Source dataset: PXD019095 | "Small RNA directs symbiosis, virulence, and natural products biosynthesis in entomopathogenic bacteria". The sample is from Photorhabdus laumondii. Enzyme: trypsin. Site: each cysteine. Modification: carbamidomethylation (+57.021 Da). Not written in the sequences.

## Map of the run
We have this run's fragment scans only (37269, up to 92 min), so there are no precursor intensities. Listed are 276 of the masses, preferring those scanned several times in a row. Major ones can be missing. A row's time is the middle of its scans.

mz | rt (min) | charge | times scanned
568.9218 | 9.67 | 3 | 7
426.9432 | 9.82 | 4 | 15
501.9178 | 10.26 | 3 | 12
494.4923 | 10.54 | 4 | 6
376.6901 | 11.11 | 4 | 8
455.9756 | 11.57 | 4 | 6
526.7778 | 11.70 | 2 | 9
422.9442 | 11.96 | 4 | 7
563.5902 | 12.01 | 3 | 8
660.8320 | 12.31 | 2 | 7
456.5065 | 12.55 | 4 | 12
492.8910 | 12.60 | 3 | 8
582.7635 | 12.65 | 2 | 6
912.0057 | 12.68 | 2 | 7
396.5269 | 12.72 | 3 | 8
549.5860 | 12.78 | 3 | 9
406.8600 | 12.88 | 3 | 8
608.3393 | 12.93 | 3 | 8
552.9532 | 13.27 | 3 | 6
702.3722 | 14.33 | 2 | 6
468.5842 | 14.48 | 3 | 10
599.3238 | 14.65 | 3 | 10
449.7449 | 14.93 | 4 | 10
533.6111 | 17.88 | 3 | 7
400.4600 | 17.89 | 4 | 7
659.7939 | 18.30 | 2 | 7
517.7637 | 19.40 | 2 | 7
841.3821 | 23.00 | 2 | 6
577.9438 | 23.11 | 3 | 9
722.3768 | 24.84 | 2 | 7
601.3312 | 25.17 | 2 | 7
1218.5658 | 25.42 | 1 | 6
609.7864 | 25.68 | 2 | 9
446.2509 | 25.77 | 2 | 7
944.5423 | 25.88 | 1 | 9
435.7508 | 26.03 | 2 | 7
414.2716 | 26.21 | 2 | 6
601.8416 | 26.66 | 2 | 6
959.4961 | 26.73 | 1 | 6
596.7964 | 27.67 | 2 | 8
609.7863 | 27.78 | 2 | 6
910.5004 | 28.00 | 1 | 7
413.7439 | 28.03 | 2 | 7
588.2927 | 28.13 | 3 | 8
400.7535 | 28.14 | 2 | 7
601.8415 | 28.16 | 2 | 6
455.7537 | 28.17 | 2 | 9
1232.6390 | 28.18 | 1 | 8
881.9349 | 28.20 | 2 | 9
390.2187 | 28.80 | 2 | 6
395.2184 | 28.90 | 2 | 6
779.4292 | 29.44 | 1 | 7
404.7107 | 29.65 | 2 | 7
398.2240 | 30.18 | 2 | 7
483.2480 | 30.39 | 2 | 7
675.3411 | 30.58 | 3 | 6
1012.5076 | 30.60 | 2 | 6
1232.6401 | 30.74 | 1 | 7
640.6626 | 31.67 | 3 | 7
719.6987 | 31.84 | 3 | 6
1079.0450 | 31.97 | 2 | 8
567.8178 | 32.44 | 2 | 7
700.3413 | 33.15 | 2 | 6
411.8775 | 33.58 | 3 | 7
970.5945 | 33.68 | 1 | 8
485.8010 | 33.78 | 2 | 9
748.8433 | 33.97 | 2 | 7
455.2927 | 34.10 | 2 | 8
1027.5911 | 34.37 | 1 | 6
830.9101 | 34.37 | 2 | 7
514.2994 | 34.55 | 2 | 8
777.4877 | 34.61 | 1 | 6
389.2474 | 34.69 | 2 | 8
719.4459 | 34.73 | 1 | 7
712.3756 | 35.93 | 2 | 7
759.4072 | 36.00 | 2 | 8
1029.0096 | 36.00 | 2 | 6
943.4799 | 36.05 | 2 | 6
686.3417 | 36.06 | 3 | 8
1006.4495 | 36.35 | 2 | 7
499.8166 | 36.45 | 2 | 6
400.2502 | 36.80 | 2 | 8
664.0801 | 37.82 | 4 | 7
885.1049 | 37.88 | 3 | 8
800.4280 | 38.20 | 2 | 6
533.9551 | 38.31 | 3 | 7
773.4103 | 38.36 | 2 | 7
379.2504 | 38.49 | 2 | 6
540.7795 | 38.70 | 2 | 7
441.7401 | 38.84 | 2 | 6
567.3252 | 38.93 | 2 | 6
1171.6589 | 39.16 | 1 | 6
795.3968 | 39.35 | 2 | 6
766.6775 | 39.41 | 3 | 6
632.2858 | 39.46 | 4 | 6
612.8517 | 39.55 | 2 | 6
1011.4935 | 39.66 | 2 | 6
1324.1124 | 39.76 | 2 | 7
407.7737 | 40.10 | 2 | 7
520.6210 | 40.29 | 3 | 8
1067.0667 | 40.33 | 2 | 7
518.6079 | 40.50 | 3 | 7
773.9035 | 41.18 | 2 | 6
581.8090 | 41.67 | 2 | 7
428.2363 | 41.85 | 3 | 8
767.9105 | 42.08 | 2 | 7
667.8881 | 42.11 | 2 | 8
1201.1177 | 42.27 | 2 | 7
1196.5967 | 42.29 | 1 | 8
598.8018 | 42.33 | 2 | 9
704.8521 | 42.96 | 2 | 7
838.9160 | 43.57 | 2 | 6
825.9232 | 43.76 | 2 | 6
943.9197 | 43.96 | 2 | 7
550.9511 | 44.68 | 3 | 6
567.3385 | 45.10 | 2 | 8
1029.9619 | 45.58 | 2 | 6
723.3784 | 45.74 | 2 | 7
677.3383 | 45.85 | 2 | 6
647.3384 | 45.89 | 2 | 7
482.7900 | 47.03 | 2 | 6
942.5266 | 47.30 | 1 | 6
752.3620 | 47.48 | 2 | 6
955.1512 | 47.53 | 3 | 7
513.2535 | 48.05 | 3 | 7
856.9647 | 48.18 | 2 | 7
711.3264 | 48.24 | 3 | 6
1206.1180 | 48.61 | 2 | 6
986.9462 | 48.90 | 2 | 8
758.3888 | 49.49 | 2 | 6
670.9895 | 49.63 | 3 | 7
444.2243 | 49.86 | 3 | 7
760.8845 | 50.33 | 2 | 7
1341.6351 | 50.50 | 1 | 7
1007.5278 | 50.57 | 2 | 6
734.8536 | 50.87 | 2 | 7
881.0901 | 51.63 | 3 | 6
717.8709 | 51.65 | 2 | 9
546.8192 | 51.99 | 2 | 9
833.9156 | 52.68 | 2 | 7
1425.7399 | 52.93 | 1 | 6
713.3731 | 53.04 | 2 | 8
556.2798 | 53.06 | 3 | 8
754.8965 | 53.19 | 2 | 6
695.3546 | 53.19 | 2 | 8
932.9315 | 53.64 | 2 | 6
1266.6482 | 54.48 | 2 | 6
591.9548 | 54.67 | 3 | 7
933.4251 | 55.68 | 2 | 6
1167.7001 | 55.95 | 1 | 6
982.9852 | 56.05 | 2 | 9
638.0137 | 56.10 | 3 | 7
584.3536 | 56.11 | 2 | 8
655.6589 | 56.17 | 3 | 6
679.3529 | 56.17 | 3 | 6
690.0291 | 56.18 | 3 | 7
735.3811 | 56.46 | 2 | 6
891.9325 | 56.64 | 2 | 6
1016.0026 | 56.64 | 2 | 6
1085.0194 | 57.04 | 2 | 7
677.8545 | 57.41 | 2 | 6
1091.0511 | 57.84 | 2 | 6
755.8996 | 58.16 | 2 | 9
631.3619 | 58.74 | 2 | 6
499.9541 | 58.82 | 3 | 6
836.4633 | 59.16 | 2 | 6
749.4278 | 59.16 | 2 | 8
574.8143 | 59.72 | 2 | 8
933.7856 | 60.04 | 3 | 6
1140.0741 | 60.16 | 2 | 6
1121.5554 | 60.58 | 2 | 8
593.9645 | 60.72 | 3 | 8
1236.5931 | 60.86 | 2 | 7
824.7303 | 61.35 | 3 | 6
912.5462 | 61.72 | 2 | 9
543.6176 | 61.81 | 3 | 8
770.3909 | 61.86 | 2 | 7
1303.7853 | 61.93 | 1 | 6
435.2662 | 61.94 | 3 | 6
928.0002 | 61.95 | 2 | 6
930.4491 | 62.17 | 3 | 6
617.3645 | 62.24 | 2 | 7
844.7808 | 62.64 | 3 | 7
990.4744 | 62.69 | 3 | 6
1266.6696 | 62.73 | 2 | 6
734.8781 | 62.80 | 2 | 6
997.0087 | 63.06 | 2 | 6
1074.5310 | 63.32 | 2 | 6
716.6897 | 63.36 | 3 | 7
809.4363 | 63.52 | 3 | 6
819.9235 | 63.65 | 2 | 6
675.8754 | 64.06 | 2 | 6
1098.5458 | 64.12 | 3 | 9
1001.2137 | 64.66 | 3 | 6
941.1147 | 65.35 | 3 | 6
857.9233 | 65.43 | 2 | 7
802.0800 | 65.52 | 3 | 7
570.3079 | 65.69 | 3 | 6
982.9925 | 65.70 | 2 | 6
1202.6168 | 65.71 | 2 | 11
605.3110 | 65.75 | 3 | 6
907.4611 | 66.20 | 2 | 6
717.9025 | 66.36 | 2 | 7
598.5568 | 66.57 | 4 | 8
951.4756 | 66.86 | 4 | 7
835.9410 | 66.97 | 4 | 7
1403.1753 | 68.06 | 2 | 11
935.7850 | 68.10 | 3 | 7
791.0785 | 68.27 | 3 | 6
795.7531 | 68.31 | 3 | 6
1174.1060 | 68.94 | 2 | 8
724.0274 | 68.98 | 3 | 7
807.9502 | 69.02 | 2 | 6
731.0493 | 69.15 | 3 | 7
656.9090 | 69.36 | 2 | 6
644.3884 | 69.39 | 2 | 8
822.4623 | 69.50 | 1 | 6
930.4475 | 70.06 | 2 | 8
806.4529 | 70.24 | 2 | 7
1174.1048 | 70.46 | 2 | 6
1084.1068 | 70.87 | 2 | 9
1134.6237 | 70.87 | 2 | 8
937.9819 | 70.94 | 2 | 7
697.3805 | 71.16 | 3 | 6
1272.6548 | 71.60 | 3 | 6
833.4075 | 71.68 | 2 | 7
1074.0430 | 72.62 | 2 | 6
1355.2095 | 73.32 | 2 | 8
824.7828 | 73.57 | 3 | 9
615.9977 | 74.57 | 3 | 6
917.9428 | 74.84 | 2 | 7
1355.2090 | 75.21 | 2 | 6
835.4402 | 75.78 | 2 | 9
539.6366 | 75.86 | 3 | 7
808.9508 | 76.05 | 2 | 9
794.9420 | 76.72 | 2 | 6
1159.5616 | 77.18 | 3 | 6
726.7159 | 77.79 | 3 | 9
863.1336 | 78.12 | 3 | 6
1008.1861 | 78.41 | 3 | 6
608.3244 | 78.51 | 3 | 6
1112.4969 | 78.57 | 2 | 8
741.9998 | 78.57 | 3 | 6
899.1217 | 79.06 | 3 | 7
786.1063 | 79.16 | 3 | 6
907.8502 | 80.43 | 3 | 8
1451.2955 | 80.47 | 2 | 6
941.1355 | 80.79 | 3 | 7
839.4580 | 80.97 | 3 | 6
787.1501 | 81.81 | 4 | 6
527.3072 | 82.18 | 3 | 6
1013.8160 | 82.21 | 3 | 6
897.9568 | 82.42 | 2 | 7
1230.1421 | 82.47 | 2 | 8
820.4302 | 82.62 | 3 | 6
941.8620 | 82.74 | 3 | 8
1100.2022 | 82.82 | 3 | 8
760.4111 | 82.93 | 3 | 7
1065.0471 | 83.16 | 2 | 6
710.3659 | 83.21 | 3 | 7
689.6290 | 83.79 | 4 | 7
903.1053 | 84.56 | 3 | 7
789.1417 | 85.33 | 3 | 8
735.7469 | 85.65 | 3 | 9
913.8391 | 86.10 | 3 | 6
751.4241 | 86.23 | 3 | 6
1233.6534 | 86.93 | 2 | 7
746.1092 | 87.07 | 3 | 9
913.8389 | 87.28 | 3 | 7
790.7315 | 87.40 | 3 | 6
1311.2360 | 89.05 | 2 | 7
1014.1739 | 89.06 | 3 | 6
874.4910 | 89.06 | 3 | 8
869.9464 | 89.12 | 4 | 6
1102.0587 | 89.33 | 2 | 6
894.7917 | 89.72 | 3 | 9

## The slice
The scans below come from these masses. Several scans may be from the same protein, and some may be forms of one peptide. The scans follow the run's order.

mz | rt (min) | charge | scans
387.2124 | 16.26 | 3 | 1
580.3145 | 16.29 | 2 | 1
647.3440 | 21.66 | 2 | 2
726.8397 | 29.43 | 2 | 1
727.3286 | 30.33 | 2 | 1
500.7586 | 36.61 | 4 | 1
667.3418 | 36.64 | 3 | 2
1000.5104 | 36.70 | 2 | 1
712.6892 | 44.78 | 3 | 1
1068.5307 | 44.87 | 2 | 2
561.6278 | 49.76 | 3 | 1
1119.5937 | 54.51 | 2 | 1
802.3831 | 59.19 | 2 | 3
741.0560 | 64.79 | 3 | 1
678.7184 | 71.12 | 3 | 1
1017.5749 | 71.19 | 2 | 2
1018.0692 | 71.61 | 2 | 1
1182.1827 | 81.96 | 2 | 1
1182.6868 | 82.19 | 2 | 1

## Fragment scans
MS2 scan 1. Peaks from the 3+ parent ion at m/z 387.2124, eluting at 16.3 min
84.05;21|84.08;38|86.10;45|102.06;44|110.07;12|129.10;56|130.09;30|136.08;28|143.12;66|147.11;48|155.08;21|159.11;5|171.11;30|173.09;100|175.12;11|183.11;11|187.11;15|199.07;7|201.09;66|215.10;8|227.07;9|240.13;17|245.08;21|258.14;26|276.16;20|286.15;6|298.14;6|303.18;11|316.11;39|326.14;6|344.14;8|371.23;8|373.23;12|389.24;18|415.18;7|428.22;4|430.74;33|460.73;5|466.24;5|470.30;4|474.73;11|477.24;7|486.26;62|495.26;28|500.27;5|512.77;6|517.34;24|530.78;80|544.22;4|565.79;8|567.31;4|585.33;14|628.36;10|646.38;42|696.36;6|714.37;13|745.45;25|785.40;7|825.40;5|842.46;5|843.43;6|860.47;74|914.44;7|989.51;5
Ranked matches: {"VAEDVEKIEK": 0.99}
Source protein: Dihydrolipoamide acetyltransferase component of pyruvate dehydrogenase complex (GPY51_15775, A0A6L9JTY4)
Labelled peaks:
84.05: Imm-E-H2O
84.08: Imm-K-NH3
86.10: Imm-L/I
102.06: Imm-E
129.10: y1-H2O
130.09: y1-NH3
143.12: a2
147.11: y1
171.11: b2
173.09: int. AE-CO
187.11: int. DV-CO
201.09: int. AE
215.10: int. DV
227.07: int. ED-H2O
245.08: int. ED
258.14: y2-H2O
276.16: y2
316.11: int. AED
326.14: int. EDV-H2O
344.14: int. EDV
371.23: y3-H2O
373.23: y6++
389.24: y3
415.18: b4
430.74: y7++
470.30: int. VEKI
486.26: y8-H2O++
495.26: y8++
500.27: int. EKIE
517.34: y4
530.78: y9++
628.36: y5-H2O
646.38: y5
745.45: y6
842.46: y7-H2O
860.47: y7
989.51: y8

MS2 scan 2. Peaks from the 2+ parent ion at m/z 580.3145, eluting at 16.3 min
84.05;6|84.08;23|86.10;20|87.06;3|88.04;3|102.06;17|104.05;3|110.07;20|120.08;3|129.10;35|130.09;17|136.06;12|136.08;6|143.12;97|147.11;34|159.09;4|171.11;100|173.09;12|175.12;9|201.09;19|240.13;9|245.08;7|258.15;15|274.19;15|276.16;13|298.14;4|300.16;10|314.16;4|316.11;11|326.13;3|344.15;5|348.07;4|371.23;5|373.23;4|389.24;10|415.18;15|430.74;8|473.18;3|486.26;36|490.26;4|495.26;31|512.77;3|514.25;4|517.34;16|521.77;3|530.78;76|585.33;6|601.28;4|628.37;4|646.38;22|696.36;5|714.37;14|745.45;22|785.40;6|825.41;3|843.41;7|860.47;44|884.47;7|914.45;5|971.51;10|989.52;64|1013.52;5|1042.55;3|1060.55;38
Same neutral mass as scan 1, in a different charge state and at about the same time. Shared peaks include scan 1's y5, y6, y6++, y7, y7++, y8, y8++ and y9++.
Ranked matches: {"VAEDVEKIEK": 0.99}
Source protein: Dihydrolipoamide acetyltransferase component of pyruvate dehydrogenase complex (GPY51_15775, A0A6L9JTY4)
Labelled peaks:
84.05: Imm-E-H2O
84.08: Imm-K-NH3
86.10: Imm-L/I
88.04: Imm-D
102.06: Imm-E
129.10: y1-H2O
130.09: y1-NH3
143.12: a2
147.11: y1
171.11: b2
173.09: int. AE-CO
201.09: int. AE
245.08: int. ED
258.15: y2-H2O
276.16: y2
300.16: b3
316.11: int. AED
326.13: int. EDV-H2O
344.15: int. EDV
371.23: y3-H2O
373.23: y6++
389.24: y3
415.18: b4
430.74: y7++
473.18: int. EDVE
486.26: y8-H2O++
495.26: y8++
514.25: b5
517.34: y4
521.77: y9-H2O++
530.78: y9++
628.37: y5-H2O
646.38: y5
745.45: y6
860.47: y7
884.47: b8
971.51: y8-H2O
989.52: y8
1013.52: b9
1042.55: y9-H2O
1060.55: y9

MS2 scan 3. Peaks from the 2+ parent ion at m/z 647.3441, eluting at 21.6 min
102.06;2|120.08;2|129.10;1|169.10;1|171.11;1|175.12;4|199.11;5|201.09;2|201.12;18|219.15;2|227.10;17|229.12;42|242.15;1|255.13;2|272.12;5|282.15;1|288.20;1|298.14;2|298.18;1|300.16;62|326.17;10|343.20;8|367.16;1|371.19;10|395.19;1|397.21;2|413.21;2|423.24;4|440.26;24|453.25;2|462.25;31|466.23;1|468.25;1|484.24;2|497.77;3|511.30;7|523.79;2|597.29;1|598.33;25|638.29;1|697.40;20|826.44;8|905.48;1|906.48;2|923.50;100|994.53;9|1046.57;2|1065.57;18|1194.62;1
Ranked matches: {"VEAAPEVSAPPAR": 0.99}
Source protein: Dihydrolipoamide acetyltransferase component of pyruvate dehydrogenase complex (GPY51_15775, A0A6L9JTY4)
Labelled peaks:
102.06: Imm-E
169.10: int. AP
175.12: y1
199.11: int. PE-CO
201.09: int. EA
201.12: a2
227.10: int. PE
229.12: b2
272.12: int. EAA
282.15: b3-H2O
298.14: int. APE
300.16: b3
326.17: int. PEV
343.20: a4
371.19: b4
397.21: int. APEV
413.21: int. PEVS
423.24: y4-NH3
440.26: y4
453.25: y9-H2O++
462.25: y9++
468.25: b5
484.24: int. PEVSA
497.77: y10++
511.30: y5
597.29: b6
598.33: y6
697.40: y7
826.44: y8
905.48: y9-H2O
923.50: y9
994.53: y10
1065.57: y11
1194.62: y12

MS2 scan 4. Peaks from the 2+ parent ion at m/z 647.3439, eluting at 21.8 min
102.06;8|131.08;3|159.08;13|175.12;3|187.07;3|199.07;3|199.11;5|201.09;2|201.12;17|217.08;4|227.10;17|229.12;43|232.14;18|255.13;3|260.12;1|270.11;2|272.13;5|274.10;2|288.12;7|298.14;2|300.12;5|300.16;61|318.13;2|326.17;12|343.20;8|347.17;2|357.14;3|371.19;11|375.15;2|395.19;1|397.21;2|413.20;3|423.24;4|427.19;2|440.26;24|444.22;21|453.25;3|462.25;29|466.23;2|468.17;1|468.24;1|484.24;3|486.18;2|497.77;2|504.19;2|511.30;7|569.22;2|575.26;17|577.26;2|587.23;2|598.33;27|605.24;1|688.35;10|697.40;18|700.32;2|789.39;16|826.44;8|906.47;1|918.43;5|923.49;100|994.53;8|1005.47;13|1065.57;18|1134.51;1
The same precursor as scan 3 and at about the same time. Shared peaks include that scan's y6, y7, y8, y9, y9++, y10, y10++ and y11.
Ranked matches: {"VEAAPEVSAPPAR": 0.99}
Source protein: Dihydrolipoamide acetyltransferase component of pyruvate dehydrogenase complex (GPY51_15775, A0A6L9JTY4)
Labelled peaks:
102.06: Imm-E
175.12: y1
199.11: int. PE-CO
201.09: int. EA
201.12: a2
227.10: int. PE
229.12: b2
272.13: int. EAA
298.14: int. APE
300.16: b3
326.17: int. PEV
343.20: a4
371.19: b4
397.21: int. APEV
413.20: int. PEVS
423.24: y4-NH3
440.26: y4
453.25: y9-H2O++
462.25: y9++
468.24: b5
484.24: int. PEVSA
497.77: y10++
511.30: y5
598.33: y6
697.40: y7
826.44: y8
906.47: y9-NH3
923.49: y9
994.53: y10
1065.57: y11
Probably mixed in: TGESETIMPDGR/2 at m/z 646.79, with b2 159.08, y2 232.14, b3 288.12, y3 347.17, b4 375.15, y4 444.22, b5 504.19, y5 575.26, b6 605.24, y6 688.35, y7 789.39, y8 918.43, y9 1005.47, y10 1134.51

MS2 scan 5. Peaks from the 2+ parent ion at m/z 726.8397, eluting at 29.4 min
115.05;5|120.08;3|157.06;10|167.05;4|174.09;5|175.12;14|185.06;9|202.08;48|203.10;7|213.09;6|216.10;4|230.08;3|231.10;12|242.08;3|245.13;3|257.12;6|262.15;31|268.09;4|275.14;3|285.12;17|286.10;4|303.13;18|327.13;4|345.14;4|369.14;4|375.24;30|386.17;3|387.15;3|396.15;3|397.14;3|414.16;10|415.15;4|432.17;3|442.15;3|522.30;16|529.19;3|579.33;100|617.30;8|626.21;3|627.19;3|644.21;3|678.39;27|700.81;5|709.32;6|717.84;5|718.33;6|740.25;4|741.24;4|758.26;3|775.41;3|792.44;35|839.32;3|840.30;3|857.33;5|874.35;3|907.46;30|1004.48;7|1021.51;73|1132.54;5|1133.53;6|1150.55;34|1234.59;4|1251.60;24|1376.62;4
Ranked matches: {"SNTENDNVGFLSR": 0.99}
Source protein: Dihydrolipoamide acetyltransferase component of pyruvate dehydrogenase complex (GPY51_15775, A0A6L9JTY4)
Labelled peaks:
120.08: Imm-F
174.09: a2
175.12: y1
185.06: b2-NH3
202.08: b2
203.10: int. TE-CO
213.09: int. TE-H2O
216.10: int. NT
230.08: int. ND
231.10: int. TE
245.13: y2-NH3
262.15: y2
275.14: a3
285.12: b3-H2O
286.10: b3-NH3
303.13: b3
327.13: int. NTE-H2O
345.14: int. NTE
375.24: y3
386.17: int. DNVG
414.16: b4-H2O
415.15: b4-NH3
432.17: b4
522.30: y4
529.19: b5-NH3
579.33: y5
617.30: y11-H2O++
644.21: b6-NH3
678.39: y6
717.84: p-H2O++
718.33: p-NH3++
758.26: b7-NH3
775.41: y7-NH3
792.44: y7
857.33: b8-NH3
874.35: b8
907.46: y8
1004.48: y9-NH3
1021.51: y9
1132.54: y10-H2O
1133.53: y10-NH3
1150.55: y10
1251.60: y11

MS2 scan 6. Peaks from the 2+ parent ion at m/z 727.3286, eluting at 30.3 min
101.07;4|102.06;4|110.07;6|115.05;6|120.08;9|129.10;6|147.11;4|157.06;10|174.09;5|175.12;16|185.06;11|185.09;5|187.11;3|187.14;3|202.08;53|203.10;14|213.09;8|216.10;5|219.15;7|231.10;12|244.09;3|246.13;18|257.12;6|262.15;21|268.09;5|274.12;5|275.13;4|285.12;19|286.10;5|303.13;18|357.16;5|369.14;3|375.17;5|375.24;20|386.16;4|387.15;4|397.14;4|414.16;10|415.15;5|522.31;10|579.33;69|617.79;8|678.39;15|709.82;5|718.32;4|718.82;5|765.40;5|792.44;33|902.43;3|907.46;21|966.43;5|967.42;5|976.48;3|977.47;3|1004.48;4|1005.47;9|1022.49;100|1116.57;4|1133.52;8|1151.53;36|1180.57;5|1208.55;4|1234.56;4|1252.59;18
Relative to scan 5, this peptide measures about 0.98 Da heavier. The peaks in common include scan 5's y1, y2, y3, y4, y5, y6, y7 and y8. Shifted by that mass: that scan's y9 to 1022.49, y10 to 1151.53, y11 to 1252.59.
Ranked matches: {"SNTEN(deam)DNVGFLSR": 0.90}
Source protein: Dihydrolipoamide acetyltransferase component of pyruvate dehydrogenase complex (GPY51_15775, A0A6L9JTY4)
Labelled peaks:
102.06: Imm-E
120.08: Imm-F
174.09: a2
175.12: y1
185.06: b2-NH3
202.08: b2
203.10: int. TE-CO
213.09: int. TE-H2O
216.10: int. NT
231.10: int. TE
262.15: y2
275.13: a3
285.12: b3-H2O
303.13: b3
375.24: y3
386.16: int. DNVG
414.16: b4-H2O
415.15: b4-NH3
522.31: y4
579.33: y5
617.79: y11-H2O++
678.39: y6
718.32: p-H2O++
718.82: p-NH3++
792.44: y7
907.46: y8
1004.48: y9-H2O
1005.47: y9-NH3
1022.49: y9
1133.52: y10-H2O
1151.53: y10
1252.59: y11

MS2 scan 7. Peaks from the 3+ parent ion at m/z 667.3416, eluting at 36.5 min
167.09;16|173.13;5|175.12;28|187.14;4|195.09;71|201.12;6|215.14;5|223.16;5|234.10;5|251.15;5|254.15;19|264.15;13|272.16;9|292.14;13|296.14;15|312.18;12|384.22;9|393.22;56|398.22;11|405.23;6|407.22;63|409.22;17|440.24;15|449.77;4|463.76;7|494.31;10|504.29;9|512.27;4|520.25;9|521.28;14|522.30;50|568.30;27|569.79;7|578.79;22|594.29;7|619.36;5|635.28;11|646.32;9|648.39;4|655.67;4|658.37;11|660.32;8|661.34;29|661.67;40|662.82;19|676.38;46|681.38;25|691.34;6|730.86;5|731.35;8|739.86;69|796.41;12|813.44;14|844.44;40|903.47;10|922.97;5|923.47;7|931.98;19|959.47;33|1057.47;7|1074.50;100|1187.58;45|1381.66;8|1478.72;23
Ranked matches: {"HGTLLPGHIDDYLQQHR": 0.99}
Source protein: Dihydrolipoamide acetyltransferase component of pyruvate dehydrogenase complex (GPY51_15775, A0A6L9JTY4)
Labelled peaks:
167.09: a2
175.12: y1
187.14: int. TL-CO
195.09: b2
215.14: int. TL
223.16: int. HI-CO
251.15: int. HI
254.15: int. GTL-H2O
272.16: int. GTL
292.14: int. PGH
296.14: b3
312.18: y2
398.22: b8-H2O++
405.23: int. LPGH
407.22: b8++
409.22: b4
440.24: y3
463.76: b9++
494.31: a5
504.29: b5-H2O
512.27: b10-H2O++
520.25: int. PGHID
521.28: b10++
522.30: b5
568.30: y4
569.79: b11-H2O++
578.79: b11++
594.29: y9++
619.36: b6
635.28: int. PGHIDD
648.39: a7
658.37: b7-H2O
660.32: b12++
661.34: p-H2O+++
661.67: p-NH3+++
662.82: y10++
676.38: b7
681.38: y5
691.34: y11++
730.86: y12-H2O++
731.35: y12-NH3++
739.86: y12++
796.41: y13++
813.44: b8
844.44: y6
903.47: y15++
922.97: y16-H2O++
923.47: y16-NH3++
931.98: y16++
959.47: y7
1057.47: y8-NH3
1074.50: y8
1187.58: y9
1381.66: y11
1478.72: y12

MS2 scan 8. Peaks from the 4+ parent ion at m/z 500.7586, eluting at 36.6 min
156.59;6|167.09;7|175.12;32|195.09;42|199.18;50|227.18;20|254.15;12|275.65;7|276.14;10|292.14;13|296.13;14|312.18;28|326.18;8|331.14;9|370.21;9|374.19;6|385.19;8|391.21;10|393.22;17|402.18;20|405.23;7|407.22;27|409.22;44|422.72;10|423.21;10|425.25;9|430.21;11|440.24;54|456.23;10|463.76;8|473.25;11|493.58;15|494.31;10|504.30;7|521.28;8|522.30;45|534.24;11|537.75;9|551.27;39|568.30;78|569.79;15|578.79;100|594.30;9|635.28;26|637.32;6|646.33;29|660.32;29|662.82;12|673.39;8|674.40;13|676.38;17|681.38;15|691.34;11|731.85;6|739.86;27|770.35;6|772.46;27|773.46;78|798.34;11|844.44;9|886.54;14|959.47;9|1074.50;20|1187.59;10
The same neutral mass as scan 7, in a different charge state and at about the same time. Recurring here: scan 7's y6, y7, y8, y9, y9++, y10++, y11++ and y12++.
Ranked matches: {"HGTLLPGHIDDYLQQHR": 0.99}
Source protein: Dihydrolipoamide acetyltransferase component of pyruvate dehydrogenase complex (GPY51_15775, A0A6L9JTY4)
Labelled peaks:
156.59: y2++
167.09: a2
175.12: y1
195.09: b2
199.18: int. LL-CO
227.18: int. LL
276.14: y4-NH3++
292.14: int. PGH
296.13: b3
312.18: y2
370.21: int. LQQ
391.21: b4-H2O
405.23: int. LPGH
407.22: b8++
409.22: b4
422.72: y6++
423.21: y3-NH3
440.24: y3
463.76: b9++
493.58: y12+++
494.31: a5
504.30: b5-H2O
521.28: b10++
522.30: b5
537.75: y8++
551.27: y4-NH3
568.30: y4
569.79: b11-H2O++
578.79: b11++
594.30: y9++
635.28: int. PGHIDD
660.32: b12++
662.82: y10++
676.38: b7
681.38: y5
691.34: y11++
739.86: y12++
844.44: y6
959.47: y7
1074.50: y8
1187.59: y9

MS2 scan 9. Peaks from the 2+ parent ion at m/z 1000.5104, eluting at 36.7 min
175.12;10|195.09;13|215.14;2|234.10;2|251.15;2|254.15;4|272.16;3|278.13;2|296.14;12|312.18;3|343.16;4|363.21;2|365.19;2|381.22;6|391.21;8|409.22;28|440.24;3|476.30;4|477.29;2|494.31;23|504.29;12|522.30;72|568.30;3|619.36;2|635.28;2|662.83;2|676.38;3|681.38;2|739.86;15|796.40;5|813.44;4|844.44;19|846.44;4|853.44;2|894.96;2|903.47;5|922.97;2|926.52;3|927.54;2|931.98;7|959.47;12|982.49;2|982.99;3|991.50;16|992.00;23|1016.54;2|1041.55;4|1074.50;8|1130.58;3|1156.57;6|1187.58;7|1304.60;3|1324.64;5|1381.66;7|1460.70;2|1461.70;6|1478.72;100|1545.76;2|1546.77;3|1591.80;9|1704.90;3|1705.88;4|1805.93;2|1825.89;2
The same neutral mass as scan 8, at another charge and at about the same time. The peaks in common include that scan's y4, y5, y6, y7, y8, y9, y10++ and y12++.
Ranked matches: {"HGTLLPGHIDDYLQQHR": 0.99}
Source protein: Dihydrolipoamide acetyltransferase component of pyruvate dehydrogenase complex (GPY51_15775, A0A6L9JTY4)
Labelled peaks:
175.12: y1
195.09: b2
215.14: int. TL
251.15: int. HI
254.15: int. GTL-H2O
272.16: int. GTL
278.13: b3-H2O
296.14: b3
312.18: y2
381.22: a4
391.21: b4-H2O
409.22: b4
440.24: y3
494.31: a5
504.29: b5-H2O
522.30: b5
568.30: y4
619.36: b6
635.28: int. PGHIDD
662.83: y10++
676.38: b7
681.38: y5
739.86: y12++
796.40: y13++
813.44: b8
844.44: y6
894.96: y15-NH3++
903.47: y15++
922.97: y16-H2O++
926.52: b9
927.54: b9 isotope
931.98: y16++
959.47: y7
991.50: p-H2O++
992.00: p-NH3++
1041.55: b10
1074.50: y8
1156.57: b11
1187.58: y9
1324.64: y10
1381.66: y11
1460.70: y12-H2O
1461.70: y12-NH3
1478.72: y12
1591.80: y13
1805.93: y15
1825.89: b16

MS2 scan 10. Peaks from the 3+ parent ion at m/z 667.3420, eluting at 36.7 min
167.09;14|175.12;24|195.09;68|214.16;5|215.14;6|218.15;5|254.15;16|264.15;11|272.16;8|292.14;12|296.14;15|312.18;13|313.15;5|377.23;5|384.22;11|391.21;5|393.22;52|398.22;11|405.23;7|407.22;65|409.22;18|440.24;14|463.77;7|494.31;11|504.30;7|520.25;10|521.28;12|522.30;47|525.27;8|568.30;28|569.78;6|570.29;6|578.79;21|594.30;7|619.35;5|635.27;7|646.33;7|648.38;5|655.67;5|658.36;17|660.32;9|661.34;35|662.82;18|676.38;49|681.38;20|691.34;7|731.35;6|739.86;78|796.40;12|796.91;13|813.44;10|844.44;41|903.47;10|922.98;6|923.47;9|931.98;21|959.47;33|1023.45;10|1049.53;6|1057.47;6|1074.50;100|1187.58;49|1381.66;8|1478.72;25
The same neutral mass as scan 8, in a different charge state and at about the same time. Shared peaks include that scan's y6, y7, y8, y9, y9++, y10++, y11++ and y12++.
Ranked matches: {"HGTLLPGHIDDYLQQHR": 0.99}
Source protein: Dihydrolipoamide acetyltransferase component of pyruvate dehydrogenase complex (GPY51_15775, A0A6L9JTY4)
Labelled peaks:
167.09: a2
175.12: y1
195.09: b2
215.14: int. TL
254.15: int. GTL-H2O
272.16: int. GTL
292.14: int. PGH
296.14: b3
312.18: y2
391.21: b4-H2O
398.22: b8-H2O++
405.23: int. LPGH
407.22: b8++
409.22: b4
440.24: y3
463.77: b9++
494.31: a5
504.30: b5-H2O
520.25: int. PGHID
521.28: b10++
522.30: b5
568.30: y4
569.78: b11-H2O++
570.29: b11-H2O++ isotope
578.79: b11++
594.30: y9++
619.35: b6
635.27: int. PGHIDD
648.38: a7
660.32: b12++
661.34: p-H2O+++
662.82: y10++
676.38: b7
681.38: y5
691.34: y11++
731.35: y12-NH3++
739.86: y12++
796.40: y13++
796.91: y13++ isotope
813.44: b8
844.44: y6
903.47: y15++
922.98: y16-H2O++
923.47: y16-NH3++
931.98: y16++
959.47: y7
1057.47: y8-NH3
1074.50: y8
1187.58: y9
1381.66: y11
1478.72: y12

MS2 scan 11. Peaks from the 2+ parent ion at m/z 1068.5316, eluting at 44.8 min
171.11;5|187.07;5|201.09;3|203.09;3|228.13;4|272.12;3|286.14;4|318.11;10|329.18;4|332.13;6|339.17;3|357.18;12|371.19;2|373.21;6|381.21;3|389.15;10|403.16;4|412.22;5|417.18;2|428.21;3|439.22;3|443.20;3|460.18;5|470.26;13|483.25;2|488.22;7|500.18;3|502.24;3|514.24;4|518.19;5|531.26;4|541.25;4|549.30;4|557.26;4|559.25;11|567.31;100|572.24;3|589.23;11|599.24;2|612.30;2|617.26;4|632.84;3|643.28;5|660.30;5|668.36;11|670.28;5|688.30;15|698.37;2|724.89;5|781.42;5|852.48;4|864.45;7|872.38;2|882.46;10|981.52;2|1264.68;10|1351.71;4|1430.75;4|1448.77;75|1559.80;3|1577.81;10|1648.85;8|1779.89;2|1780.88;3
Ranked matches: {"AVGEMAEPSPVSEALTPPPEK": 0.99}
Source protein: Dihydrolipoamide acetyltransferase component of pyruvate dehydrogenase complex (GPY51_15775, A0A6L9JTY4)
Labelled peaks:
171.11: b2
187.07: int. GE
201.09: int. AE
203.09: int. MA
228.13: b3
286.14: int. VGE
318.11: int. GEM
329.18: a4
332.13: int. EMA
339.17: b4-H2O
357.18: b4
371.19: int. SPVS
373.21: y3
381.21: int. PSPV
389.15: int. GEMA
417.18: int. VGEM
470.26: y4
488.22: b5
531.26: a6
541.25: b6-H2O
549.30: y5-H2O
559.25: b6
567.31: y5
632.84: y12++
660.30: a7
668.36: y6
670.28: b7-H2O
688.30: b7
724.89: y14++
852.48: y8
872.38: b9
981.52: y9
1264.68: y12
1351.71: y13
1430.75: y14-H2O
1448.77: y14
1559.80: y15-H2O
1577.81: y15
1648.85: y16
1779.89: y17
1780.88: y17 isotope

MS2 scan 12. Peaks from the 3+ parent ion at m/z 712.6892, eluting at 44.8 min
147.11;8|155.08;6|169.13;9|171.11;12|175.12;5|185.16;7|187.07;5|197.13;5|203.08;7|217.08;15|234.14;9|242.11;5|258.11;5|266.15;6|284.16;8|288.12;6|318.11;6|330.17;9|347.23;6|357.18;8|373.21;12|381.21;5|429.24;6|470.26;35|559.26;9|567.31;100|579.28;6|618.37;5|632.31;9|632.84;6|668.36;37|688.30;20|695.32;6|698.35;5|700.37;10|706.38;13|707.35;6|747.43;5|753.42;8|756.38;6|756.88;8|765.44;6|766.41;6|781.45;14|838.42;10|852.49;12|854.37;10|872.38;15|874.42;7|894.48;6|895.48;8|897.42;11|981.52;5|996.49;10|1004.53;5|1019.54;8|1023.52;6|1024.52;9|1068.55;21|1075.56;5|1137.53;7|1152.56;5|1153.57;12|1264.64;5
Same neutral mass as scan 11, in a different charge state and at about the same time. Shared peaks include scan 11's b9, y3, y4, y5, y6, y8, y9 and y12++.
Ranked matches: {"AVGEMAEPSPVSEALTPPPEK": 0.99}
Source protein: Dihydrolipoamide acetyltransferase component of pyruvate dehydrogenase complex (GPY51_15775, A0A6L9JTY4)
Labelled peaks:
147.11: y1
169.13: int. PV-CO
171.11: b2
187.07: int. GE
197.13: int. PV
203.08: int. MA
217.08: int. SE
284.16: y5++
288.12: int. SEA
318.11: int. GEM
357.18: b4
373.21: y3
381.21: int. PSPV
470.26: y4
559.26: b6
567.31: y5
632.84: y12++
668.36: y6
688.30: b7
781.45: y7
852.49: y8
854.37: b9-H2O
872.38: b9
981.52: y9
1068.55: y10
1137.53: b12-H2O

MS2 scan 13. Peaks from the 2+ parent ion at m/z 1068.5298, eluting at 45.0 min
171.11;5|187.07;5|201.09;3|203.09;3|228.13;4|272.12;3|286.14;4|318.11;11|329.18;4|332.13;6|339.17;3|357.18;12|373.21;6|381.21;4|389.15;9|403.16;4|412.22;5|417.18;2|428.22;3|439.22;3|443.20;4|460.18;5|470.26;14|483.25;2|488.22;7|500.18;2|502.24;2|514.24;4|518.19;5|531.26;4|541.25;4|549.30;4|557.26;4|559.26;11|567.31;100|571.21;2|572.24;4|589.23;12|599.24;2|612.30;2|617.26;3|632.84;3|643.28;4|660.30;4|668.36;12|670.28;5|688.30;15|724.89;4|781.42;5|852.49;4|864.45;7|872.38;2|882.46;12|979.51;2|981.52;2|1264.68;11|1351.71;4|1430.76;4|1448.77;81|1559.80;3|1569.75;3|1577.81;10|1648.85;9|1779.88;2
The same neutral mass as scan 12, at another charge and at about the same time. Recurring here: scan 12's b9, y3, y4, y5, y6, y8, y9 and y12++.
Ranked matches: {"AVGEMAEPSPVSEALTPPPEK": 0.99}
Source protein: Dihydrolipoamide acetyltransferase component of pyruvate dehydrogenase complex (GPY51_15775, A0A6L9JTY4)
Labelled peaks:
171.11: b2
187.07: int. GE
201.09: int. AE
203.09: int. MA
228.13: b3
286.14: int. VGE
318.11: int. GEM
329.18: a4
332.13: int. EMA
339.17: b4-H2O
357.18: b4
373.21: y3
381.21: int. PSPV
389.15: int. GEMA
417.18: int. VGEM
470.26: y4
488.22: b5
531.26: a6
541.25: b6-H2O
549.30: y5-H2O
559.26: b6
567.31: y5
632.84: y12++
660.30: a7
668.36: y6
670.28: b7-H2O
688.30: b7
724.89: y14++
852.49: y8
872.38: b9
981.52: y9
1264.68: y12
1351.71: y13
1430.76: y14-H2O
1448.77: y14
1559.80: y15-H2O
1569.75: b16
1577.81: y15
1648.85: y16
1779.88: y17

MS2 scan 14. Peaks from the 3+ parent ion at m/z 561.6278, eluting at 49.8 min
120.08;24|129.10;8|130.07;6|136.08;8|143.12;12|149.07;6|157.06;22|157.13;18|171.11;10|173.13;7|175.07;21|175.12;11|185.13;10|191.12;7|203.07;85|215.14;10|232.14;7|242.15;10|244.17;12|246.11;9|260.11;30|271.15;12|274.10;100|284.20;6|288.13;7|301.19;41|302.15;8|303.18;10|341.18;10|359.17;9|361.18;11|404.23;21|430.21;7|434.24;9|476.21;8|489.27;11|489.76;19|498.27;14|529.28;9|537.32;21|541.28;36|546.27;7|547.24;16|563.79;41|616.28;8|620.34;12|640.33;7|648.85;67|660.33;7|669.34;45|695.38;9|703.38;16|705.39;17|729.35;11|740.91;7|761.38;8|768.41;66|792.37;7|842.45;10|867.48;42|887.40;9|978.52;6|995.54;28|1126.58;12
Ranked matches: {"SDALGLMQVVQHTAGR": 0.99}
Source protein: Membrane-bound lytic murein transglycosylase C (mltC, Q7N7I2)
Labelled peaks:
143.12: int. LG-CO
157.13: int. AL-CO
171.11: int. LG
175.07: a2
175.12: y1
185.13: int. AL
203.07: b2
232.14: y2
242.15: int. ALG
246.11: a3
260.11: int. MQ
271.15: y5++
274.10: b3
284.20: int. LGL
302.15: int. GLM
303.18: y3
359.17: int. MQV
404.23: y4
430.21: int. GLMQ
434.24: y8++
489.27: y9-H2O++
489.76: y9-NH3++
498.27: y9++
541.28: y5
563.79: y10++
620.34: y11++
648.85: y12++
669.34: y6
705.39: y13++
740.91: y14++
768.41: y7
867.48: y8
978.52: y9-NH3
995.54: y9
1126.58: y10

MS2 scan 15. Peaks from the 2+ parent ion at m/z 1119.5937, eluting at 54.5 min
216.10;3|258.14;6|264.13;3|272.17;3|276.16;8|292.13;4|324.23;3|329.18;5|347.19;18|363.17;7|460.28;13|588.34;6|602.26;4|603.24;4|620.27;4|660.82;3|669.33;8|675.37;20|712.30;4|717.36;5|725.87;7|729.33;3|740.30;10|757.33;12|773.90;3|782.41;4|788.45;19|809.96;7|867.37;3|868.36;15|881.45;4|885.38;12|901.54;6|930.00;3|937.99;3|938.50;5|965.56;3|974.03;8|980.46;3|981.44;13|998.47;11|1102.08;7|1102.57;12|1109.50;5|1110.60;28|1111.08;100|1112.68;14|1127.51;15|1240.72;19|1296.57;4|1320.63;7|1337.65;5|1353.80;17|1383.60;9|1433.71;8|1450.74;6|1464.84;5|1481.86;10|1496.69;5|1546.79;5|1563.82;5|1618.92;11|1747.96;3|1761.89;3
Ranked matches: {"QYAQEHQIEPLILSQLAEK": 0.99}
Source protein: Dihydrolipoamide acetyltransferase component of pyruvate dehydrogenase complex (GPY51_15775, A0A6L9JTY4)
Labelled peaks:
216.10: int. SQ
258.14: y2-H2O
264.13: a2
276.16: y2
292.13: b2
324.23: int. PLI
329.18: y3-H2O
347.19: y3
363.17: b3
460.28: y4
588.34: y5
602.26: b5-H2O
603.24: b5-NH3
620.27: b5
660.82: b11-NH3++
669.33: b11++
675.37: y6
717.36: b12-NH3++
725.87: b12++
729.33: a6
740.30: b6-NH3
757.33: b6
773.90: b13-NH3++
782.41: b13++
788.45: y7
809.96: y14++
867.37: b7-H2O
868.36: b7-NH3
885.38: b7
901.54: y8
930.00: y16-NH3++
937.99: b16-NH3++
938.50: b16-NH3++ isotope
974.03: y17++
980.46: b8-H2O
981.44: b8-NH3
998.47: b8
1109.50: b9-H2O
1110.60: p-H2O++
1111.08: p-NH3++
1127.51: b9
1240.72: y11
1320.63: b11-NH3
1337.65: b11
1353.80: y12
1433.71: b12-NH3
1450.74: b12
1464.84: y13-NH3
1481.86: y13
1546.79: b13-NH3
1563.82: b13
1618.92: y14
1747.96: y15
1761.89: b15-NH3

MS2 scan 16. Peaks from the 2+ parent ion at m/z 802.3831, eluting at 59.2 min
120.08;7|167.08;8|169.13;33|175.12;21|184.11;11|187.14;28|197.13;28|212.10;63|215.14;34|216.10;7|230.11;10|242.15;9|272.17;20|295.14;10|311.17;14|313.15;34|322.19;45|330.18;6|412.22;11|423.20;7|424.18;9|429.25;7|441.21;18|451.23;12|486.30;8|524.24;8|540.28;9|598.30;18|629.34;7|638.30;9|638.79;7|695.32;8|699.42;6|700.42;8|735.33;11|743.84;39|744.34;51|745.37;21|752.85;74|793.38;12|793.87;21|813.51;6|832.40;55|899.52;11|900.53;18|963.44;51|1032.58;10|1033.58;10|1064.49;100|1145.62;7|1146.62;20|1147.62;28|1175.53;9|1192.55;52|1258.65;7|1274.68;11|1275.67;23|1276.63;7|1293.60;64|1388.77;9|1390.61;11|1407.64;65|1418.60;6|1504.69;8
Ranked matches: {"VPNTQTMSFFEFR": 0.99}
Source protein: Dihydrolipoamide acetyltransferase component of pyruvate dehydrogenase complex (GPY51_15775, A0A6L9JTY4)
Labelled peaks:
120.08: Imm-F
169.13: a2
175.12: y1
184.11: int. PN-CO
197.13: b2
212.10: int. PN
216.10: int. NT
230.11: int. TQ
295.14: int. FF
311.17: b3
313.15: int. PNT
322.19: y2
412.22: b4
424.18: int. FFE
441.21: int. PNTQ
451.23: y3
540.28: b5
598.30: y4
638.30: y10-H2O++
638.79: y10-NH3++
695.32: y11-H2O++
743.84: y12-H2O++
744.34: y12-NH3++
745.37: y5
752.85: y12++
793.38: p-H2O++
793.87: p-NH3++
832.40: y6
963.44: y7
1064.49: y8
1175.53: y9-NH3
1192.55: y9
1293.60: y10
1390.61: y11-NH3
1407.64: y11
1504.69: y12

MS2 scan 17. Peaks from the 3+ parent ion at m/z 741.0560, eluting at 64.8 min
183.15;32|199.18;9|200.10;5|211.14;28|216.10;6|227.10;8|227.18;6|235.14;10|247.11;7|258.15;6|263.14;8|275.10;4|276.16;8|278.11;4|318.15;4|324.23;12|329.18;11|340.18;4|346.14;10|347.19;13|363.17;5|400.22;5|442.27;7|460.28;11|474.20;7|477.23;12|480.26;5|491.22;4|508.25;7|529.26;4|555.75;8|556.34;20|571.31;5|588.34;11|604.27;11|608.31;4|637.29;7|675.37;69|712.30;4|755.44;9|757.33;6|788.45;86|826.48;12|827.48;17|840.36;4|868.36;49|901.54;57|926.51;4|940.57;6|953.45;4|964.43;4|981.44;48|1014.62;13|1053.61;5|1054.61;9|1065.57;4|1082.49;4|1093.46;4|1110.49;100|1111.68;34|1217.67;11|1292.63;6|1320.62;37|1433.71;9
Compared with scan 15, the neutral mass is about 17.03 Da lighter. The peaks in common include that scan's y2, y3, y4, y5, y6, y7 and y8. Moved by the same mass: scan 15's b2 to 275.10, b3 to 346.14, b7 to 868.36, b8 to 981.44, b9 to 1110.49.
Ranked matches: {"(pyro)-QYAQEHQIEPLILSQLAEK": 0.99}
Source protein: Dihydrolipoamide acetyltransferase component of pyruvate dehydrogenase complex (GPY51_15775, A0A6L9JTY4)
Labelled peaks:
183.15: int. PL-CO
199.18: int. LI-CO
200.10: int. AQ
211.14: int. PL
216.10: int. SQ
227.10: int. EP
227.18: int. LI
247.11: a2
258.15: y2-H2O
275.10: b2
276.16: y2
318.15: a3
324.23: int. PLI
329.18: y3-H2O
340.18: int. IEP
346.14: b3
347.19: y3
363.17: int. YAQ
400.22: int. SQLA
442.27: y4-H2O
460.28: y4
474.20: b4
491.22: b8++
508.25: int. EHQI
555.75: b9++
556.34: y10++
571.31: y5-NH3
588.34: y5
604.27: b10++
675.37: y6
788.45: y7
840.36: a7
868.36: b7
901.54: y8
953.45: a8
964.43: b8-NH3
981.44: b8
1014.62: y9
1082.49: a9
1093.46: b9-NH3
1110.49: b9
1111.68: y10
1292.63: a11
1320.62: b11
1433.71: b12

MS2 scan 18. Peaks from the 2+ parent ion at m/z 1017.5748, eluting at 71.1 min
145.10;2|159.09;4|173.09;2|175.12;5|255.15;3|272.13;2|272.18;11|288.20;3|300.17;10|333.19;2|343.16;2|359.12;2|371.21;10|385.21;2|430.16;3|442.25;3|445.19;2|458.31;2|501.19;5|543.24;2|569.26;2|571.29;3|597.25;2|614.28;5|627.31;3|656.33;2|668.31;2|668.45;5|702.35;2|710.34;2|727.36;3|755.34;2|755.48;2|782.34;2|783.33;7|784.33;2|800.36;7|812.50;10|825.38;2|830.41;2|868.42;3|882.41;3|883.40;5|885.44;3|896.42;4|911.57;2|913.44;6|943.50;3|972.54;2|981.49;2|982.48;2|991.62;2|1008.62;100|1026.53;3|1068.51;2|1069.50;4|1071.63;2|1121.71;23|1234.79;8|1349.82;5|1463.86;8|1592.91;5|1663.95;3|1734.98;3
Ranked matches: {"WLAAENDIIPVGSPIAVIR": 0.99}
Source protein: Dihydrolipoamide acetyltransferase component of pyruvate dehydrogenase complex (GPY51_15775, A0A6L9JTY4)
Labelled peaks:
159.09: Imm-W
175.12: y1
272.13: int. AAE
272.18: a2
288.20: y2
300.17: b2
343.16: int. NDI
359.12: int. END
371.21: b3
385.21: int. LAAE
430.16: int. AEND
442.25: b4
458.31: y4
571.29: b5
668.31: b6-NH3
668.45: y6
755.48: y7
782.34: b7-H2O
783.33: b7-NH3
784.33: b7-NH3 isotope
800.36: b7
812.50: y8
885.44: a8
896.42: b8-NH3
911.57: y9
913.44: b8
1008.62: y10
1026.53: b9
1121.71: y11
1234.79: y12
1349.82: y13
1463.86: y14
1592.91: y15
1663.95: y16
1734.98: y17

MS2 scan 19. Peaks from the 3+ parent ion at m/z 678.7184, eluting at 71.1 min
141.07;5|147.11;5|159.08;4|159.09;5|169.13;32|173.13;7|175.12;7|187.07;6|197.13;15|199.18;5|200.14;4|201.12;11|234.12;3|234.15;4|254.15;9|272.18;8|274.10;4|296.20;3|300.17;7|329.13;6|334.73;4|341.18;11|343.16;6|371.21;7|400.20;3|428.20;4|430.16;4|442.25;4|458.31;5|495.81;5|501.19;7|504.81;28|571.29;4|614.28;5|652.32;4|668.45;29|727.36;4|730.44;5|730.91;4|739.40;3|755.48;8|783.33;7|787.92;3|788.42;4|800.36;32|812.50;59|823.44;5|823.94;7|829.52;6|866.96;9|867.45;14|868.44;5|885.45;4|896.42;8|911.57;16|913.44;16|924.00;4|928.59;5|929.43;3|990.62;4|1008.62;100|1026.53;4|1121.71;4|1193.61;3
Same neutral mass as scan 18, at another charge and at about the same time. The peaks in common include that scan's y1, y4, y6, y7, y8, y9, y10 and y11.
Ranked matches: {"WLAAENDIIPVGSPIAVIR": 0.99}
Source protein: Dihydrolipoamide acetyltransferase component of pyruvate dehydrogenase complex (GPY51_15775, A0A6L9JTY4)
Labelled peaks:
159.09: Imm-W
169.13: int. PV-CO
175.12: y1
197.13: int. PV
254.15: int. PVG
272.18: a2
300.17: b2
334.73: y6++
341.18: int. PVGS
343.16: int. NDI
371.21: b3
430.16: int. AEND
442.25: b4
458.31: y4
495.81: y10-H2O++
504.81: y10++
571.29: b5
668.45: y6
755.48: y7
783.33: b7-NH3
800.36: b7
812.50: y8
885.45: a8
896.42: b8-NH3
911.57: y9
913.44: b8
990.62: y10-H2O
1008.62: y10
1026.53: b9
1121.71: y11

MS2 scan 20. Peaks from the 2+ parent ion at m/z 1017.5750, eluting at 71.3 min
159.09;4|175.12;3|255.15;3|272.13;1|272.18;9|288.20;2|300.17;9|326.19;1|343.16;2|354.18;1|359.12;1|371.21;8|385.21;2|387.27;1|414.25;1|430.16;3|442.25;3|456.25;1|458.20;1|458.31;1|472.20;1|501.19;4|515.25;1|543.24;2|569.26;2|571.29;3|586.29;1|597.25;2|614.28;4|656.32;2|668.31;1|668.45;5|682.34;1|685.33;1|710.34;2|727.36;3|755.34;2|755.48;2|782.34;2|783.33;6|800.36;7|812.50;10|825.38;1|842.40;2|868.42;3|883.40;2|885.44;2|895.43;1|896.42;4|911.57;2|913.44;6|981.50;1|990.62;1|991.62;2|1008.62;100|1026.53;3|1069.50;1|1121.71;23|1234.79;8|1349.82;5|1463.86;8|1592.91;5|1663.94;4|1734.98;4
Same precursor as scan 18 and at about the same time. The peaks in common include scan 18's y10, y11, y12, y13, y14, y15, y16 and y17.
Ranked matches: {"WLAAENDIIPVGSPIAVIR": 0.99}
Source protein: Dihydrolipoamide acetyltransferase component of pyruvate dehydrogenase complex (GPY51_15775, A0A6L9JTY4)
Labelled peaks:
159.09: Imm-W
175.12: y1
272.13: int. AAE
272.18: a2
288.20: y2
300.17: b2
343.16: int. NDI
359.12: int. END
371.21: b3
385.21: int. LAAE
387.27: y3
414.25: a4
430.16: int. AEND
442.25: b4
456.25: int. NDII
458.31: y4
472.20: int. ENDI
571.29: b5
668.45: y6
685.33: b6
755.48: y7
782.34: b7-H2O
783.33: b7-NH3
800.36: b7
812.50: y8
885.44: a8
895.43: b8-H2O
896.42: b8-NH3
911.57: y9
913.44: b8
1008.62: y10
1026.53: b9
1121.71: y11
1234.79: y12
1349.82: y13
1463.86: y14
1592.91: y15
1663.94: y16
1734.98: y17

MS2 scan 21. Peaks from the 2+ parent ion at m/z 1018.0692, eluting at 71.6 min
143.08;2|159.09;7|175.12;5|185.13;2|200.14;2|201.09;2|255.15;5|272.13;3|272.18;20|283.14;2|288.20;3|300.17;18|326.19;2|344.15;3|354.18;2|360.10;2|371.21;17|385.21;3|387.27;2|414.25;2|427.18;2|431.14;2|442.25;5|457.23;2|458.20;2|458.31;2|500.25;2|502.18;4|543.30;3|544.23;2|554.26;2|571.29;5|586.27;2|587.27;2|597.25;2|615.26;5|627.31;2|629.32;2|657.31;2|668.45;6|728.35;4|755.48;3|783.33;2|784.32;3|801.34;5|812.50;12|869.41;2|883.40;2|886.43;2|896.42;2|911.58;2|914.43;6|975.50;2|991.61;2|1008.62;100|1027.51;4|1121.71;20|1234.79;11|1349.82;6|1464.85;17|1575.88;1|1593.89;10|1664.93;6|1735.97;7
Relative to scan 20, the neutral mass is about 0.99 Da heavier. The peaks in common include that scan's y4, y6, y7, y8, y10, y11, y12 and y13. Moved by the same mass: scan 20's b7 to 801.34, b8 to 914.43, b9 to 1027.51, y14 to 1464.85, y15 to 1593.89.
Ranked matches: {"WLAAEN(deam)DIIPVGSPIAVIR": 0.99}
Source protein: Dihydrolipoamide acetyltransferase component of pyruvate dehydrogenase complex (GPY51_15775, A0A6L9JTY4)
Labelled peaks:
143.08: int. AA
159.09: Imm-W
175.12: y1
185.13: int. LA
201.09: int. AE
272.13: int. AAE
272.18: a2
288.20: y2
300.17: b2
344.15: int. N(deam)DI
360.10: int. EN(deam)D
371.21: b3
385.21: int. LAAE
387.27: y3
414.25: a4
431.14: int. AEN(deam)D
442.25: b4
457.23: int. N(deam)DII
458.31: y4
543.30: a5
571.29: b5
668.45: y6
755.48: y7
783.33: b7-H2O
784.32: b7-NH3
801.34: b7
812.50: y8
886.43: a8
896.42: b8-H2O
914.43: b8
1008.62: y10
1027.51: b9
1121.71: y11
1234.79: y12
1349.82: y13
1464.85: y14
1575.88: y15-H2O
1593.89: y15
1664.93: y16
1735.97: y17

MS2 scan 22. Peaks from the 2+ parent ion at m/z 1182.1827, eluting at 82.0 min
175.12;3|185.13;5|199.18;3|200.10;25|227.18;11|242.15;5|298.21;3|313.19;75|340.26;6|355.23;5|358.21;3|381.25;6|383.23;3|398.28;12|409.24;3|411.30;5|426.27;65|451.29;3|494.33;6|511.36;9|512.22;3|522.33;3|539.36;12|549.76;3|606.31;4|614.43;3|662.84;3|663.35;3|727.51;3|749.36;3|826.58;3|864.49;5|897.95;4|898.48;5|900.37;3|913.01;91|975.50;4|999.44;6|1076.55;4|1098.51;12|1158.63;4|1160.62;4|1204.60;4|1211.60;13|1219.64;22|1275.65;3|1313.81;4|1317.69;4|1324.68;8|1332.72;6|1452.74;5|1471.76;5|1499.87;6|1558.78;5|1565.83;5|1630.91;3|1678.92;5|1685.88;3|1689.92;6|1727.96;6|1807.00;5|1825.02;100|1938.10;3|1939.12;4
Ranked matches: {"AQLLIPPMGEGTTEVVIIQLLK": 0.99}
Source protein: Dihydrolipoamide acetyltransferase component of pyruvate dehydrogenase complex (GPY51_15775, A0A6L9JTY4)
Labelled peaks:
199.18: int. LL-CO
200.10: b2
227.18: int. LL
242.15: int. QL
313.19: b3
340.26: int. LLI
355.23: int. QLL
398.28: a4
409.24: b4-NH3
426.27: b4
511.36: a5
512.22: int. PPMGE
522.33: b5-NH3
539.36: b5
614.43: y5
727.51: y6
826.58: y7
913.01: y17++
1313.81: y12
1499.87: y14
1630.91: y15
1727.96: y16
1807.00: y17-H2O
1825.02: y17
1938.10: y18
1939.12: y18 isotope

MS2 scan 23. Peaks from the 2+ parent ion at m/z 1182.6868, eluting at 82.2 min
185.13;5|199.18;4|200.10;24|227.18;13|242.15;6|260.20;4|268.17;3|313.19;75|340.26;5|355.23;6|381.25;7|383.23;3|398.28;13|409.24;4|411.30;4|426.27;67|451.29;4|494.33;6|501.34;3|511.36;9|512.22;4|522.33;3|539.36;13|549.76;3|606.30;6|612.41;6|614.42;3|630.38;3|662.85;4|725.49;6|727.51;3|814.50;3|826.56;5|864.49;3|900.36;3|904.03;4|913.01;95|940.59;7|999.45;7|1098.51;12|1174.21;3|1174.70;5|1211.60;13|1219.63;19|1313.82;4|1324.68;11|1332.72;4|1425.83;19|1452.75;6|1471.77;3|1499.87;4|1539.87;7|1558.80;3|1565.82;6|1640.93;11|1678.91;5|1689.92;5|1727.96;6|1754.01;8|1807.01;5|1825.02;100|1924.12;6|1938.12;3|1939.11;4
Ranked matches: {"AQLLIPPMGEGTTEVVIIQLLK via the M+1 peak": 0.99}
Source protein: Dihydrolipoamide acetyltransferase component of pyruvate dehydrogenase complex (GPY51_15775, A0A6L9JTY4)
Labelled peaks:
199.18: int. LL-CO
200.10: b2
227.18: int. LL
242.15: int. QL
260.20: y2
313.19: b3
340.26: int. LLI
355.23: int. QLL
398.28: a4
409.24: b4-NH3
426.27: b4
501.34: y4
511.36: a5
512.22: int. PPMGE
522.33: b5-NH3
539.36: b5
614.42: y5
727.51: y6
913.01: y17++
1425.83: y13-NH3
1499.87: y14
1727.96: y16
1807.01: y17-H2O
1825.02: y17

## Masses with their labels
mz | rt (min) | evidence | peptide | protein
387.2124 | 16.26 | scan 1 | VAEDVEKIEK | Dihydrolipoamide acetyltransferase component of pyruvate dehydrogenase complex (A0A6L9JTY4)
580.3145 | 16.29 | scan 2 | VAEDVEKIEK | Dihydrolipoamide acetyltransferase component of pyruvate dehydrogenase complex (A0A6L9JTY4)
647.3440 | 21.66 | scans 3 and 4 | VEAAPEVSAPPAR | Dihydrolipoamide acetyltransferase component of pyruvate dehydrogenase complex (A0A6L9JTY4)
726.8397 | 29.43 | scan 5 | SNTENDNVGFLSR | Dihydrolipoamide acetyltransferase component of pyruvate dehydrogenase complex (A0A6L9JTY4)
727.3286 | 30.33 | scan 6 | SNTEN(deam)DNVGFLSR | Dihydrolipoamide acetyltransferase component of pyruvate dehydrogenase complex (A0A6L9JTY4)
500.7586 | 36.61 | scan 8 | HGTLLPGHIDDYLQQHR | Dihydrolipoamide acetyltransferase component of pyruvate dehydrogenase complex (A0A6L9JTY4)
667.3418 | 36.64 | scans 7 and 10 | HGTLLPGHIDDYLQQHR | Dihydrolipoamide acetyltransferase component of pyruvate dehydrogenase complex (A0A6L9JTY4)
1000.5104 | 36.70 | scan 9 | HGTLLPGHIDDYLQQHR | Dihydrolipoamide acetyltransferase component of pyruvate dehydrogenase complex (A0A6L9JTY4)
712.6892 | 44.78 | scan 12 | AVGEMAEPSPVSEALTPPPEK | Dihydrolipoamide acetyltransferase component of pyruvate dehydrogenase complex (A0A6L9JTY4)
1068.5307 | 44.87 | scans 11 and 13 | AVGEMAEPSPVSEALTPPPEK | Dihydrolipoamide acetyltransferase component of pyruvate dehydrogenase complex (A0A6L9JTY4)
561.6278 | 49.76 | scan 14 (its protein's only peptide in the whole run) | SDALGLMQVVQHTAGR | mltC (rests on one peptide)
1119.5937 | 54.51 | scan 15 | QYAQEHQIEPLILSQLAEK | Dihydrolipoamide acetyltransferase component of pyruvate dehydrogenase complex (A0A6L9JTY4)
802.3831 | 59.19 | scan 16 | VPNTQTMSFFEFR | Dihydrolipoamide acetyltransferase component of pyruvate dehydrogenase complex (A0A6L9JTY4)
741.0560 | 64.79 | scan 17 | (pyro)-QYAQEHQIEPLILSQLAEK | Dihydrolipoamide acetyltransferase component of pyruvate dehydrogenase complex (A0A6L9JTY4)
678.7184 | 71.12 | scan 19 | WLAAENDIIPVGSPIAVIR | Dihydrolipoamide acetyltransferase component of pyruvate dehydrogenase complex (A0A6L9JTY4)
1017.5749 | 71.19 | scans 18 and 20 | WLAAENDIIPVGSPIAVIR | Dihydrolipoamide acetyltransferase component of pyruvate dehydrogenase complex (A0A6L9JTY4)
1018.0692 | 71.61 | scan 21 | WLAAEN(deam)DIIPVGSPIAVIR | Dihydrolipoamide acetyltransferase component of pyruvate dehydrogenase complex (A0A6L9JTY4)
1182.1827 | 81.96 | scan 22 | AQLLIPPMGEGTTEVVIIQLLK | Dihydrolipoamide acetyltransferase component of pyruvate dehydrogenase complex (A0A6L9JTY4)
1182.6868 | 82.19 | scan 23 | AQLLIPPMGEGTTEVVIIQLLK via the M+1 peak | Dihydrolipoamide acetyltransferase component of pyruvate dehydrogenase complex (A0A6L9JTY4)

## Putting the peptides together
- Scans 1, 2, 3, 4, 5, 6, 7, 8, 9, 10, 11, 12, 13, 15, 16, 17, 18, 19, 20, 21, 22 and 23: 9 peptides of Dihydrolipoamide acetyltransferase component of pyruvate dehydrogenase complex (GPY51_15775, A0A6L9JTY4). These scans cover residues 2-23, 58-97, 101-123, 130-165, 179-191 and 292-304 of its 521 residues.